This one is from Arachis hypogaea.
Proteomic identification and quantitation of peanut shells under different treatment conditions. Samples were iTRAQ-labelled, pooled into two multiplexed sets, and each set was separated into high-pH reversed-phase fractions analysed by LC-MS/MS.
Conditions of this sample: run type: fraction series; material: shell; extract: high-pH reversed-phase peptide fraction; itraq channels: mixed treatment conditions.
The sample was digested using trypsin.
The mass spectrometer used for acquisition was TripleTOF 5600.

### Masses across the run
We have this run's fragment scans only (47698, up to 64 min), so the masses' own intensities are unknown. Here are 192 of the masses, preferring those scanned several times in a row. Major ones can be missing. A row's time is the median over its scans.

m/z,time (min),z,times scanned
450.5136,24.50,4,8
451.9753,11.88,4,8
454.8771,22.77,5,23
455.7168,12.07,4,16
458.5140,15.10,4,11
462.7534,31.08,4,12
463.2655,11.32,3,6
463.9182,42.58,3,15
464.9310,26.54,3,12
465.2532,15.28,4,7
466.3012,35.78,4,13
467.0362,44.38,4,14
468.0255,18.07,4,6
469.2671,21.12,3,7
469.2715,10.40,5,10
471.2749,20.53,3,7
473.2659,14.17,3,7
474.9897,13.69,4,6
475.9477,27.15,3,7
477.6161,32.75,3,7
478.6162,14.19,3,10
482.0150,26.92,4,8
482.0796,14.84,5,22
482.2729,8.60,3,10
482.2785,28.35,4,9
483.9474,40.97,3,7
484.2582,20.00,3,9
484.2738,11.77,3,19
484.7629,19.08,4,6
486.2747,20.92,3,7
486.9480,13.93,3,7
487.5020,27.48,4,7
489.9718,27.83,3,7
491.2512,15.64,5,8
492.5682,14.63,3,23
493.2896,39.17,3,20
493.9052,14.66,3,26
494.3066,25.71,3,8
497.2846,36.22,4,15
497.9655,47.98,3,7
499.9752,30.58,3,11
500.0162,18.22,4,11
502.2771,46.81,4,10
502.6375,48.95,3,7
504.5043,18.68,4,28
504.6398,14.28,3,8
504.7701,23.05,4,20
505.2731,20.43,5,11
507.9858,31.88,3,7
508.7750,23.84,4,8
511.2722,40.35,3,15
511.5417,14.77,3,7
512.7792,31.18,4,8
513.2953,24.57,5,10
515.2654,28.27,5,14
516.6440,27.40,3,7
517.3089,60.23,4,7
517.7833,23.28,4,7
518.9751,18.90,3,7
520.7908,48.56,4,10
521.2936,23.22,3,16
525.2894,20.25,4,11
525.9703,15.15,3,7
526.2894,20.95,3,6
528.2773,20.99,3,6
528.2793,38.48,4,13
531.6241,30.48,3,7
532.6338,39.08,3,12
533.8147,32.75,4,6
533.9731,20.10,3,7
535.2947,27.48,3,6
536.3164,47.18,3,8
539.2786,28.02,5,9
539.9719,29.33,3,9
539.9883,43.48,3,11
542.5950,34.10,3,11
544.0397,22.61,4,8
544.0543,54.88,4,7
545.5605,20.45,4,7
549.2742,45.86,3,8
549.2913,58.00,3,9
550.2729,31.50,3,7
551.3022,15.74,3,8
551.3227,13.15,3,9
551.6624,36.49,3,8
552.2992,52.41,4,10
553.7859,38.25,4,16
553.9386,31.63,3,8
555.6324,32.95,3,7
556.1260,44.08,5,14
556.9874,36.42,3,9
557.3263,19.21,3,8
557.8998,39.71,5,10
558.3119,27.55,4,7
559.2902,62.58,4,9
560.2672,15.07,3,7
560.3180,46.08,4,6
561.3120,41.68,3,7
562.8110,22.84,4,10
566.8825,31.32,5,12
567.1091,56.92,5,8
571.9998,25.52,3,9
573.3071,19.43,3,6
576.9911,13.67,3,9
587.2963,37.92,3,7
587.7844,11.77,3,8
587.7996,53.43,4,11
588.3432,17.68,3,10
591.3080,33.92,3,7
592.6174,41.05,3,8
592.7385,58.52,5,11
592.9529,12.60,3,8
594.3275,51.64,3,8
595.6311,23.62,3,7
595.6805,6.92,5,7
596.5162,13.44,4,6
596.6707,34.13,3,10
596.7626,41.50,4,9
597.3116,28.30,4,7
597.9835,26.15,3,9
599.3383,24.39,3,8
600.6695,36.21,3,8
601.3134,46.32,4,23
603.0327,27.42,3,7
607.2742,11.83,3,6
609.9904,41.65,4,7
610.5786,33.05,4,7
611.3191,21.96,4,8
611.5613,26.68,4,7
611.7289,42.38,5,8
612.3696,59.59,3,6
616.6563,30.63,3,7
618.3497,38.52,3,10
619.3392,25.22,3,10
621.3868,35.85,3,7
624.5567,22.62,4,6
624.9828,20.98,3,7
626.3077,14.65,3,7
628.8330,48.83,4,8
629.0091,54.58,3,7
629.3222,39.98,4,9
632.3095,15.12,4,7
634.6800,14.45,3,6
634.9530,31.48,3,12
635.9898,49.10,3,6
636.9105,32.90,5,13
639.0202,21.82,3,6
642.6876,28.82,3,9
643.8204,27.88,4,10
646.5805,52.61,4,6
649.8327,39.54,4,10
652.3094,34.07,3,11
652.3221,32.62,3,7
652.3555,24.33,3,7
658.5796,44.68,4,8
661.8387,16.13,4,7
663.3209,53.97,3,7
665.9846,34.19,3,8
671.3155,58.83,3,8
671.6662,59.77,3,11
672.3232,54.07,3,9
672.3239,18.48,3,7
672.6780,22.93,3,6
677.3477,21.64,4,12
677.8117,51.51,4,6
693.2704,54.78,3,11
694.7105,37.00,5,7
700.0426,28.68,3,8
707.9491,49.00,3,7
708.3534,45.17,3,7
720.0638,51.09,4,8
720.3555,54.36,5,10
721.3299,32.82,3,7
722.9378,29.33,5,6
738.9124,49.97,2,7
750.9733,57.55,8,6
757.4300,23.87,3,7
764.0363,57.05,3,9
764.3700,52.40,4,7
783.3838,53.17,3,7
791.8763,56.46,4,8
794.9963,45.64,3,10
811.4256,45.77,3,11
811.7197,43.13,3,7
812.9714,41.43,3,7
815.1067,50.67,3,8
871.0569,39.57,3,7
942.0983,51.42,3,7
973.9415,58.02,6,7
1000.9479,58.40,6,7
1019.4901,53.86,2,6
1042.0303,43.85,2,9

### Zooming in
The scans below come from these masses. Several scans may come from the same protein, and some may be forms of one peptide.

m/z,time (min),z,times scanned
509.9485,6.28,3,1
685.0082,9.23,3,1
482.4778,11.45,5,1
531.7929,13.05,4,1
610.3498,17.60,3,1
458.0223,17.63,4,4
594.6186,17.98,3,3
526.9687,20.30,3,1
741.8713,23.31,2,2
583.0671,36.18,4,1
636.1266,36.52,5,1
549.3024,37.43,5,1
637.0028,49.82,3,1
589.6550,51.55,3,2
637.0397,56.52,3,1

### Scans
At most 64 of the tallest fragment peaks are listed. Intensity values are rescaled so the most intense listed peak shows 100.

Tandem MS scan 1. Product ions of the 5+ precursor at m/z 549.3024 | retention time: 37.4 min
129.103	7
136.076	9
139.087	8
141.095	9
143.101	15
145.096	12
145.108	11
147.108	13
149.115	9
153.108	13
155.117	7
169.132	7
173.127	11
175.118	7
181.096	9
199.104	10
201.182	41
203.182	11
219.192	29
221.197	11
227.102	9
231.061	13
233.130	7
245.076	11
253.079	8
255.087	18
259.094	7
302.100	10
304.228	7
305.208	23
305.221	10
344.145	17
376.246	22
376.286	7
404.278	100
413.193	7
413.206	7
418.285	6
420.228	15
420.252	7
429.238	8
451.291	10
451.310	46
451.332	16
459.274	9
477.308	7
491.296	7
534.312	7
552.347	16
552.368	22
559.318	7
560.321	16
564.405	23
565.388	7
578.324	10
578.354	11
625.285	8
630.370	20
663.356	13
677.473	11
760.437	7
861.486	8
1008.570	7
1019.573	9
Match: [iTRAQ8plex]-ATTLSTASIDDAAVINDLITK[iTRAQ8plex] at M+1
Match confidence: weak, 45%
Competing matches: [iTRAQ8plex]-ATTLSTASIDDAAVIN[Deamidated]DLITK[iTRAQ8plex] (weak, 40%)
Annotation (best match): [(302.10, "int. DDA"), (344.15, "int. IDD"), (376.25, "b1"), (451.31, "y1"), (459.27, "b2-18"), (477.31, "b2"), (552.35, "y7-17^2"), (552.37, "y2"), (560.32, "b3-18"), (578.35, "b3"), (760.44, "b5-18"), (861.49, "b6-18"), (1019.57, "b8-18")]

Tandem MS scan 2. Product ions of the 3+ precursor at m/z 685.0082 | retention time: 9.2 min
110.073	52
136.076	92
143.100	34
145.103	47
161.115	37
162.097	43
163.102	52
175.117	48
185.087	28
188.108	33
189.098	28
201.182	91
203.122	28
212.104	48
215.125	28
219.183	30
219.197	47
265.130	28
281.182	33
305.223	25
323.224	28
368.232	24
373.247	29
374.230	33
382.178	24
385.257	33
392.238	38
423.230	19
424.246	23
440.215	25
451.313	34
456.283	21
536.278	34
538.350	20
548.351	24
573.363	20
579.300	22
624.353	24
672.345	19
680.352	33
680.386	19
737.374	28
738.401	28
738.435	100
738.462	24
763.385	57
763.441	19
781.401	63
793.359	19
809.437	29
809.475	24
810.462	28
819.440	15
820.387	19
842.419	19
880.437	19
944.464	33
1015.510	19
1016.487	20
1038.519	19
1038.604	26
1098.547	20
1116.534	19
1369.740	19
Match: [iTRAQ8plex]-SSGSGTYATQAPNAAPLR
Match confidence: very strong, 99%
Annotation: [(136.08, "immonium Y"), (175.12, "y1"), (368.23, "y3-17"), (385.26, "y3"), (392.24, "b1"), (456.28, "y4"), (536.28, "b3"), (624.35, "y6-17"), (680.35, "b5"), (738.44, "y7"), (763.39, "b6-18"), (781.40, "b6"), (809.48, "y8"), (944.46, "b7"), (1015.51, "b8"), (1038.60, "y10"), (1098.55, "b9-18"), (1116.53, "b9")]

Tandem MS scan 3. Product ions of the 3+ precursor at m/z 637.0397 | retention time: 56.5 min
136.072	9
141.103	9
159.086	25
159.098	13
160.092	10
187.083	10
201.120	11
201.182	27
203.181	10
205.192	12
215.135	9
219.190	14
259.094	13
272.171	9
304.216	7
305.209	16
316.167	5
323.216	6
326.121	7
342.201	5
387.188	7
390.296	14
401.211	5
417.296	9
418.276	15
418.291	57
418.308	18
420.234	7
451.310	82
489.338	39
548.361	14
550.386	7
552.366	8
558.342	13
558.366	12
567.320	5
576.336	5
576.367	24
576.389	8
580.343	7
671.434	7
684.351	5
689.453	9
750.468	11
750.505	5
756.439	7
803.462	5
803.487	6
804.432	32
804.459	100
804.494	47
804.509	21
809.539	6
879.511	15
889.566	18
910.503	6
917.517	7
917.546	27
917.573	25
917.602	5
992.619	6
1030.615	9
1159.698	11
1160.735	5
Match: [iTRAQ8plex]-LASIDLIELWK[iTRAQ8plex]
Match confidence: very strong, 99%
Annotation: [(305.21, "tag ion"), (342.20, "int. IDL"), (387.19, "int. ASID"), (390.30, "a1"), (418.29, "b1"), (451.31, "y1"), (489.34, "b2"), (548.36, "a3"), (558.37, "b3-18"), (576.37, "b3"), (671.43, "b4-18"), (689.45, "b4"), (750.47, "y3"), (804.49, "b5"), (879.51, "y4"), (889.57, "a6"), (917.57, "b6"), (992.62, "y5"), (1030.62, "b7"), (1159.70, "b8")]

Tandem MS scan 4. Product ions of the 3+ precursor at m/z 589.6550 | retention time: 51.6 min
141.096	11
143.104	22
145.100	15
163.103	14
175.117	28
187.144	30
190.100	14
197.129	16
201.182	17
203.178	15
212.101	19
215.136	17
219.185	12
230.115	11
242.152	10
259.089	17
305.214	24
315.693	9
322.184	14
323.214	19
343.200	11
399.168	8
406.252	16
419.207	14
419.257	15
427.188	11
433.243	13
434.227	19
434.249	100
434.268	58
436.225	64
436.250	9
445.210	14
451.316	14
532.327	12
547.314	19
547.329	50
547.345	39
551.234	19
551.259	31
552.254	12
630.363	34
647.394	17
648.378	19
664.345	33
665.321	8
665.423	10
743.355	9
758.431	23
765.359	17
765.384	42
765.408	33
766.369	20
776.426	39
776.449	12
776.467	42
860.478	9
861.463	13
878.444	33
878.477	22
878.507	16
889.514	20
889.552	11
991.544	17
Match: [iTRAQ8plex]-EITQLLTLDNFR
Match confidence: very strong, 99%
Annotation: [(175.12, "y1"), (305.21, "tag ion"), (322.18, "y2"), (406.25, "a1"), (419.21, "y3-17"), (434.25, "b1"), (436.23, "y3"), (547.35, "b2"), (551.26, "y4"), (552.25, "y4+i"), (630.36, "b3-18"), (648.38, "b3"), (664.35, "y5"), (758.43, "b4-18"), (765.38, "y6"), (776.45, "b4"), (878.48, "y7"), (889.51, "b5"), (991.54, "y8")]

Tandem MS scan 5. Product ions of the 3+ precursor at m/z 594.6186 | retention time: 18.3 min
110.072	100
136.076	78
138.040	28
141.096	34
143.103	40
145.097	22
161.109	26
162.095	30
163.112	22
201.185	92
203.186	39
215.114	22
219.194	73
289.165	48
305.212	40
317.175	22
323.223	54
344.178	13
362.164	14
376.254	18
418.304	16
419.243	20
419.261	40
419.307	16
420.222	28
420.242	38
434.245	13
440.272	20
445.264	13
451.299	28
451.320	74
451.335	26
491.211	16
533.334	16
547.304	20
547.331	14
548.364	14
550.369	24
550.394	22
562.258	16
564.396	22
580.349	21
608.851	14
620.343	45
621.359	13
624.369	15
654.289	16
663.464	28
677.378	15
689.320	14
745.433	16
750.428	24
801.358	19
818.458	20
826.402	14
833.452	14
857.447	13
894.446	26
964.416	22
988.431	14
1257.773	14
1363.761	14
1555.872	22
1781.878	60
Match: [iTRAQ8plex]-DRLEYFYSDGGR
Match confidence: very strong, 98%
Annotation: [(136.08, "immonium Y"), (215.11, "y2-17"), (289.17, "y3"), (305.21, "tag ion"), (420.24, "b1"), (491.21, "y5"), (548.36, "a2"), (654.29, "y6"), (801.36, "y7"), (818.46, "b4"), (964.42, "y8"), (1781.88, "precursor")]

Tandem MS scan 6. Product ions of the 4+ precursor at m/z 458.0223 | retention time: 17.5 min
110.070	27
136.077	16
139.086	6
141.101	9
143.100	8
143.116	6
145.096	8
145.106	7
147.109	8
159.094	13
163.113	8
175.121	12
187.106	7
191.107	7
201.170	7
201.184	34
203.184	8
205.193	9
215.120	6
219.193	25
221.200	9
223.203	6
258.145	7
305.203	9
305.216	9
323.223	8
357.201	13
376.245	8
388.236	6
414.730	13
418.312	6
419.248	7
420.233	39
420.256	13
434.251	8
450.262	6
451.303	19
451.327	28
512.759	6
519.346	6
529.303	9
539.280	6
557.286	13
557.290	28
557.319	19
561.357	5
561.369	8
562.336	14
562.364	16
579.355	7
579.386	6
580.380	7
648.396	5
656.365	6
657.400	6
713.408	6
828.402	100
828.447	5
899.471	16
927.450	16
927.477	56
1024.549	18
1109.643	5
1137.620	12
Match: [iTRAQ8plex]-DHVGDVPLLQK[iTRAQ8plex]
Match confidence: very strong, 99%
Annotation: [(110.07, "immonium H"), (305.22, "tag ion"), (357.20, "b4^2"), (420.23, "b1"), (451.33, "y1"), (512.76, "b7^2"), (529.30, "a2"), (539.28, "b2-18"), (557.29, "b2"), (561.37, "y2-18"), (562.36, "y2-17"), (579.39, "y2"), (656.37, "b3"), (713.41, "b4"), (828.40, "b5"), (927.48, "b6"), (1024.55, "b7"), (1137.62, "b8")]

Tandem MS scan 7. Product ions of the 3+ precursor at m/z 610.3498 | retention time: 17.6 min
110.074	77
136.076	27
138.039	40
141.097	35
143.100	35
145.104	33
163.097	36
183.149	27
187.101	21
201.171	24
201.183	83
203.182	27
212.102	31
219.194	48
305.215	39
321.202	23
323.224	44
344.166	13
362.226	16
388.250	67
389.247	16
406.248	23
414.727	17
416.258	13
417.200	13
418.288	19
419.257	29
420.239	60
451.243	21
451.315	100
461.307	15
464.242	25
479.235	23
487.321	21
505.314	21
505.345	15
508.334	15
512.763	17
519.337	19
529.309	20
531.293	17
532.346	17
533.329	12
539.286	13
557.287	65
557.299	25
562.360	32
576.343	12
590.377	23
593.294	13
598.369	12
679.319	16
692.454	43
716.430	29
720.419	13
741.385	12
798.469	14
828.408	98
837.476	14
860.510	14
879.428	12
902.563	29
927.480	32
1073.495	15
The same neutral mass as scan 6, in a different charge state and at about the same time. Recurring here: scan 6's b1, b2, b5, b6 and b7^2.
Match: [iTRAQ8plex]-DHVGDVPLLQK[iTRAQ8plex]
Match confidence: very strong, 99%
Annotation: [(110.07, "immonium H"), (305.22, "tag ion"), (420.24, "b1"), (451.32, "y1"), (464.24, "b6^2"), (512.76, "b7^2"), (529.31, "a2"), (539.29, "b2-18"), (557.30, "b2"), (562.36, "y2-17"), (692.45, "y3"), (828.41, "b5"), (927.48, "b6")]

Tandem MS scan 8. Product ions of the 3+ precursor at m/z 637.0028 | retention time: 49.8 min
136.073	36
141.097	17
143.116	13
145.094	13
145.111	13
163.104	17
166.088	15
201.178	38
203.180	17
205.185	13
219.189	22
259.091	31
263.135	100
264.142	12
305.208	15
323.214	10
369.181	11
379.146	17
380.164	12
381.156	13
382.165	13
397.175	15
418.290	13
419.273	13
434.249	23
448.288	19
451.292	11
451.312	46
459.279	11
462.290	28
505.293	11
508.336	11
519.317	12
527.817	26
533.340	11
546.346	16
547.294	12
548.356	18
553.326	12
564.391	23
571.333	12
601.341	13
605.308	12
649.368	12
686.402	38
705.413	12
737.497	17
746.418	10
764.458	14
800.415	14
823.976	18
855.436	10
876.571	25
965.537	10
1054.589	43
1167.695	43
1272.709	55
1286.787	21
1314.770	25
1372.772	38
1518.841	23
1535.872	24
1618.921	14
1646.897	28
Match: [iTRAQ8plex]-K[iTRAQ8plex]GEMLFGFQPF
Match confidence: very strong, 99%
Annotation: [(166.09, "y1"), (263.14, "y2"), (264.14, "y2+i"), (305.21, "tag ion"), (462.29, "b3^2"), (519.32, "b4-17^2"), (527.82, "b4^2"), (649.37, "b6-17^2"), (686.40, "b7^2"), (737.50, "b1"), (823.98, "b9^2"), (855.44, "y7"), (1054.59, "b4"), (1167.70, "b5"), (1314.77, "b6"), (1518.84, "b8"), (1618.92, "a9"), (1646.90, "b9")]

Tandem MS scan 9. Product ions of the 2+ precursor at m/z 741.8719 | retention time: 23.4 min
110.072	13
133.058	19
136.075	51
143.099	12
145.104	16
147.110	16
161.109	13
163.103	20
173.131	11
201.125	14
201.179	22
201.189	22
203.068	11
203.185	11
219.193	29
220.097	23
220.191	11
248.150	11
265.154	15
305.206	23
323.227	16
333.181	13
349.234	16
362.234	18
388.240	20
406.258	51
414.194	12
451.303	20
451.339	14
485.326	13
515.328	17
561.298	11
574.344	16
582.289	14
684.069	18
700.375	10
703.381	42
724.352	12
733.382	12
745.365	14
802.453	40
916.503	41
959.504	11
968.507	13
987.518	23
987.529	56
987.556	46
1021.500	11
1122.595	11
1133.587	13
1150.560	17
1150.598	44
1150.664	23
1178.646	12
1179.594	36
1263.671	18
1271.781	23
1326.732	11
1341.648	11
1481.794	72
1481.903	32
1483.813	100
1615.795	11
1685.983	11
Match: [iTRAQ8plex]-TPAEVNAYLSN
Match confidence: very strong, 99%
Annotation: [(133.06, "y1"), (136.08, "immonium Y"), (203.07, "y2-17"), (220.10, "y2"), (305.21, "tag ion"), (333.18, "y3"), (406.26, "b1"), (414.19, "int. AEVN"), (574.34, "b3"), (582.29, "int. PAEVNA"), (703.38, "b4"), (733.38, "precursor-17^2"), (802.45, "b5"), (916.50, "b6"), (987.53, "b7"), (1122.60, "a8"), (1133.59, "b8-17"), (1150.60, "b8"), (1263.67, "b9")]

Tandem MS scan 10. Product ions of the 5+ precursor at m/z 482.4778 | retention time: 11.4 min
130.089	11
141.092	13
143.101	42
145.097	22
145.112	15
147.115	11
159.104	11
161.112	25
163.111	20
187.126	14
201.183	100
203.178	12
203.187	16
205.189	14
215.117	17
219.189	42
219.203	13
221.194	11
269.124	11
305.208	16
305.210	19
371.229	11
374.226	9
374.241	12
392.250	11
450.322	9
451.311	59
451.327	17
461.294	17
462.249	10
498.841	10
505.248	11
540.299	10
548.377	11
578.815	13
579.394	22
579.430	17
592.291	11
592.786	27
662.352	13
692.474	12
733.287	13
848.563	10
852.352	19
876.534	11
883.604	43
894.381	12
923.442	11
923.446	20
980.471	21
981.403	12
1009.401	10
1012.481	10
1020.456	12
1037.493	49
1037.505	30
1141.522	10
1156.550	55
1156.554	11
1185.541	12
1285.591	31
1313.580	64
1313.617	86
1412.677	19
Match: [iTRAQ8plex]-SMREDGGFEVIK[iTRAQ8plex]K[iTRAQ8plex]
Match confidence: very strong, 99%
Annotation: [(305.21, "tag ion"), (392.25, "b1"), (451.31, "y1"), (462.25, "b5^2"), (498.84, "y3^2"), (548.38, "y4^2"), (592.79, "b8^2"), (662.35, "b3-17"), (883.60, "y2"), (923.45, "b5"), (980.47, "b6"), (1020.46, "b7-17"), (1037.49, "b7"), (1285.59, "a9"), (1313.62, "b9"), (1412.68, "b10")]

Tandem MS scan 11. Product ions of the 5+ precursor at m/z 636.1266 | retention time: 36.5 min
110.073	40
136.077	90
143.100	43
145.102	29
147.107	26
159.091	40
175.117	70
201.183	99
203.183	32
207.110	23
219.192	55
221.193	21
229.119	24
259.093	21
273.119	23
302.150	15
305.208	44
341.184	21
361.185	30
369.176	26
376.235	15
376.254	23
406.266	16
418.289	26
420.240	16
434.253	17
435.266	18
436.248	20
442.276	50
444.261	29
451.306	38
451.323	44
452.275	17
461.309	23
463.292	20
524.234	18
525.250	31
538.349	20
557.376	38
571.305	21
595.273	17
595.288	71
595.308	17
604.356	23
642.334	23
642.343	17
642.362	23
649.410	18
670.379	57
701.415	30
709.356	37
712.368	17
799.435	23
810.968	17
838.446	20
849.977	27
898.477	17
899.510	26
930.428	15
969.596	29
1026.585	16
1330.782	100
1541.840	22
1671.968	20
Match: [iTRAQ8plex]-HLDEVK[iTRAQ8plex]PDGVVNEAVEQIAYADR at M+1
Match confidence: weak, 60%
Competing matches: [iTRAQ8plex]-HLDEVK[iTRAQ8plex]PDGVVN[Deamidated]EAVEQIAYADR (very weak, 20%); [iTRAQ8plex]-HLDEVK[iTRAQ8plex]PDGVVNEAVEQ[Deamidated]IAYADR (very weak, 5%)
Annotation (best match): [(110.07, "immonium H"), (136.08, "immonium Y"), (175.12, "y1"), (273.12, "y2-17"), (305.21, "tag ion"), (361.19, "y3"), (369.18, "int. PDGV"), (442.28, "b1"), (444.26, "b6^3"), (524.23, "y4"), (595.29, "y5"), (642.36, "a3"), (670.38, "b3"), (799.44, "b4"), (849.98, "b10^2"), (898.48, "b5"), (899.51, "b11^2"), (1330.78, "b6")]

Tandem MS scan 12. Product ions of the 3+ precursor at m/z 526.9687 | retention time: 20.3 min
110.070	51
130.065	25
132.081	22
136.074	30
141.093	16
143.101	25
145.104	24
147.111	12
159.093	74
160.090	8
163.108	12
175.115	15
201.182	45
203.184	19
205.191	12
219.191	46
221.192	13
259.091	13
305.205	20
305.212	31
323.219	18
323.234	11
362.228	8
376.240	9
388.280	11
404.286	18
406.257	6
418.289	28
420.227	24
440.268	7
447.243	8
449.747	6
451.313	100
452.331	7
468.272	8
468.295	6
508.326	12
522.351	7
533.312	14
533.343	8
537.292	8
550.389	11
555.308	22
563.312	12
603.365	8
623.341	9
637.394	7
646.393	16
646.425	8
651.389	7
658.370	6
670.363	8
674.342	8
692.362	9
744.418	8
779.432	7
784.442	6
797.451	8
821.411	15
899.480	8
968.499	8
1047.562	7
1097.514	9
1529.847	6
Match: [iTRAQ8plex]-DILHDMVK[iTRAQ8plex]
Match confidence: very strong, 99%
Annotation: [(110.07, "immonium H"), (305.21, "tag ion"), (420.23, "b1"), (449.75, "b5^2"), (451.31, "y1"), (533.31, "b2"), (533.34, "y2-17"), (550.39, "y2"), (646.39, "b3"), (779.43, "y4-17")]

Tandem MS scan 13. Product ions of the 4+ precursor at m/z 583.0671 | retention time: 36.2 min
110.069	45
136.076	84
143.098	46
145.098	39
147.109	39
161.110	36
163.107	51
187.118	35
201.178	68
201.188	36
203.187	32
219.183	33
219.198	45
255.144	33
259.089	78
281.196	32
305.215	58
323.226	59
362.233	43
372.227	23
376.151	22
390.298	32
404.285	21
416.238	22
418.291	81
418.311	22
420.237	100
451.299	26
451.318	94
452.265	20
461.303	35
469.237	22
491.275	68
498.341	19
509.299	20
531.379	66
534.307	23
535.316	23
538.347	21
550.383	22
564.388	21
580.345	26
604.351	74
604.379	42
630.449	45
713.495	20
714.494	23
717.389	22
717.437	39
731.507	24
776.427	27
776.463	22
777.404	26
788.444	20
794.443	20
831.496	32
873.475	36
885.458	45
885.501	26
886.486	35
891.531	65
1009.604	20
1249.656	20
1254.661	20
Match: [iTRAQ8plex]-N[Deamidated]AIINAAELASYDQVK[iTRAQ8plex]
Match confidence: strong, 90%
Annotation: [(136.08, "immonium Y"), (305.22, "tag ion"), (420.24, "b1"), (451.32, "y1"), (491.28, "b2"), (550.38, "y2"), (604.35, "b3"), (717.44, "b4"), (776.46, "y4-17"), (831.50, "b5"), (885.50, "b6-17")]

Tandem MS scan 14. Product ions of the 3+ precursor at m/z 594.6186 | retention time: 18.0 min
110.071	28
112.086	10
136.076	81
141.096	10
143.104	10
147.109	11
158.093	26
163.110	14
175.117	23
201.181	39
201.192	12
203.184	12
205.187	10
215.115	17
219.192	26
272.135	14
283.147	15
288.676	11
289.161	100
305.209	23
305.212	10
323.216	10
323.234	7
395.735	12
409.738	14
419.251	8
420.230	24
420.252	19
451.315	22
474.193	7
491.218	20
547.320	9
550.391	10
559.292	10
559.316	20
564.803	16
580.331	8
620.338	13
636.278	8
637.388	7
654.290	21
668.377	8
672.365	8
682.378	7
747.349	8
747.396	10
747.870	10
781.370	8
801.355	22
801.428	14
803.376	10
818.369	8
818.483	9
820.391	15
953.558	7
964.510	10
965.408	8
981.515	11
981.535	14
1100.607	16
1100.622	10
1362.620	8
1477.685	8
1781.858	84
The same precursor as scan 5 and at about the same time. The peaks in common include scan 5's y3, y5, y6 and y7.
Match: [iTRAQ8plex]-DRLEYFYSDGGR
Match confidence: very strong, 99%
Annotation: [(112.09, "immonium R-17"), (136.08, "immonium Y"), (158.09, "y1-17"), (175.12, "y1"), (215.12, "y2-17"), (272.14, "y3-17"), (288.68, "b2^2"), (289.16, "y3"), (305.21, "tag ion"), (409.74, "b4^2"), (420.23, "b1"), (474.19, "y5-17"), (491.22, "y5"), (559.32, "b2-17"), (564.80, "b6^2"), (636.28, "y6-18"), (654.29, "y6"), (747.35, "b9^2"), (801.36, "y7"), (801.43, "b4-17"), (818.48, "b4"), (964.51, "b5-17"), (981.54, "b5"), (1362.62, "y11"), (1781.86, "precursor")]

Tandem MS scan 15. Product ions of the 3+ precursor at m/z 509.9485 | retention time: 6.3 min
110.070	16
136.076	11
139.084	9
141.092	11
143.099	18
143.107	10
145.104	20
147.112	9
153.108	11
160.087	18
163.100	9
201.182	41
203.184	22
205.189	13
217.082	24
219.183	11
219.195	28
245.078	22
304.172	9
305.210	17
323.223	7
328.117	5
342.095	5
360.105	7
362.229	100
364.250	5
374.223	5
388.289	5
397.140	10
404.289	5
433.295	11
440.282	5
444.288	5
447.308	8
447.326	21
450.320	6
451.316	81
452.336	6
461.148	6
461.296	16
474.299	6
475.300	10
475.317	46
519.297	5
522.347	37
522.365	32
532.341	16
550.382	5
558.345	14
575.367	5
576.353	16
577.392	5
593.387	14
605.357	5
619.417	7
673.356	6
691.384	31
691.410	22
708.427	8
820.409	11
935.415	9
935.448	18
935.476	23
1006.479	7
Match: [iTRAQ8plex]-GITDEDAAK[iTRAQ8plex]
Match confidence: very strong, 99%
Annotation: [(217.08, "int. TD"), (245.08, "int. DE"), (305.21, "tag ion"), (360.11, "int. DED"), (362.23, "b1"), (433.30, "y1-18"), (447.33, "a2"), (451.32, "y1"), (461.15, "int. TDED"), (475.32, "b2"), (522.35, "y2"), (558.35, "b3-18"), (575.37, "y3-18"), (576.35, "b3"), (593.39, "y3"), (673.36, "b4-18"), (691.38, "b4"), (708.43, "y4"), (820.41, "b5"), (935.45, "b6"), (1006.48, "b7")]

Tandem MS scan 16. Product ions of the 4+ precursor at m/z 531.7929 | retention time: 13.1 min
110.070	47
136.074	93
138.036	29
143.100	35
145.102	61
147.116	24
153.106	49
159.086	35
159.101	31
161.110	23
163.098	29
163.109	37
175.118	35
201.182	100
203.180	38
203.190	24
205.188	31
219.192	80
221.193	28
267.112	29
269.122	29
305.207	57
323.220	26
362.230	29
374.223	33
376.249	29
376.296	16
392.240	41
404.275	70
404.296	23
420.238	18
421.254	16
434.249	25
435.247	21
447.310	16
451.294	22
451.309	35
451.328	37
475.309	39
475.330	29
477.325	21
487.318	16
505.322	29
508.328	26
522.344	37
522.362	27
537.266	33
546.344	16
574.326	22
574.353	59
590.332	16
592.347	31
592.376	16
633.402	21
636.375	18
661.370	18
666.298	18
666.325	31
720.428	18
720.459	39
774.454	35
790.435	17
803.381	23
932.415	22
Match: [iTRAQ8plex]-SLSLSAGSEPGNPTAK[iTRAQ8plex]
Match confidence: strong, 90%
Annotation: [(305.21, "tag ion"), (392.24, "b1"), (451.31, "y1"), (477.33, "a2"), (487.32, "b2-18"), (505.32, "b2"), (522.36, "y2"), (574.35, "b3-18"), (592.35, "b3"), (720.46, "y4"), (774.45, "b5-18")]

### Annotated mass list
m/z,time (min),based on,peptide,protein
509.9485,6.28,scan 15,[iTRAQ8plex]-GITDEDAAK[iTRAQ8plex],"Succinate--CoA ligase [ADP-forming] subunit beta, mitochondrial (A0A445EGP6)"
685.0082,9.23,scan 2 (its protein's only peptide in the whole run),[iTRAQ8plex]-SSGSGTYATQAPNAAPLR,Transmembrane protein 33 homolog (A0A444WP01) (rests on one peptide)
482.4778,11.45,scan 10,[iTRAQ8plex]-SMREDGGFEVIK[iTRAQ8plex]K[iTRAQ8plex],Glutamine synthetase (A0A445DJX1)
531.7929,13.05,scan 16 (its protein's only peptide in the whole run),[iTRAQ8plex]-SLSLSAGSEPGNPTAK[iTRAQ8plex],Dicarboxylate transporter 2.1 (A0A445BAK0) (rests on one peptide)
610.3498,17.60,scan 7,[iTRAQ8plex]-DHVGDVPLLQK[iTRAQ8plex],Mitochondrial uncoupling protein (A0A444ZNW3)
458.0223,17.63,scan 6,[iTRAQ8plex]-DHVGDVPLLQK[iTRAQ8plex],Mitochondrial uncoupling protein (A0A444ZNW3)
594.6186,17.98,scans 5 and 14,[iTRAQ8plex]-DRLEYFYSDGGR,Allene oxide synthase (A0A445CBQ5)
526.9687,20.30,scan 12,[iTRAQ8plex]-DILHDMVK[iTRAQ8plex],TOM1-like protein (A0A445CAC1)
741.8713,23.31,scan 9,[iTRAQ8plex]-TPAEVNAYLSN,E1 ubiquitin-activating enzyme (A0A445C6Y4)
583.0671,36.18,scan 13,[iTRAQ8plex]-N[Deamidated]AIINAAELASYDQVK[iTRAQ8plex],Mitochondrial uncoupling protein (A0A444ZNW3)
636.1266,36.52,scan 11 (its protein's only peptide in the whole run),[iTRAQ8plex]-HLDEVK[iTRAQ8plex]PDGVVNEAVEQIAYADR at M+1 (modification uncertain),CobW C-terminal domain-containing protein (A0A445BDU1) (rests on one peptide)
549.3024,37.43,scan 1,[iTRAQ8plex]-ATTLSTASIDDAAVINDLITK[iTRAQ8plex] at M+1 (uncertain),E1 ubiquitin-activating enzyme (A0A445C6Y4)
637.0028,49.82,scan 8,[iTRAQ8plex]-K[iTRAQ8plex]GEMLFGFQPF,Allene oxide synthase (A0A445CBQ5)
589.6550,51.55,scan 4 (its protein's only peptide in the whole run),[iTRAQ8plex]-EITQLLTLDNFR,a variant or close relative of CTLH domain-containing protein (A0A445E9T9) (rests on one peptide)
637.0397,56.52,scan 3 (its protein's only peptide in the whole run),[iTRAQ8plex]-LASIDLIELWK[iTRAQ8plex],ELYS-like domain-containing protein (A0A444WUK4) (rests on one peptide)

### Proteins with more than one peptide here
- Scans 1 and 9: 2 peptides of E1 ubiquitin-activating enzyme (Ahy_A07g032472, A0A445C6Y4). These scans cover residues 789-799 and 947-967 of its 1186 residues.
- Scans 5, 8 and 14: 2 peptides of Allene oxide synthase (Ahy_A07g034371, A0A445CBQ5). These scans cover residues 62-73 and 404-414 of its 510 residues.
- Scans 6, 7 and 13: 2 peptides of Mitochondrial uncoupling protein (Ahy_B04g072812, A0A444ZNW3). These scans cover residues 110-120 and 189-204 of its 305 residues.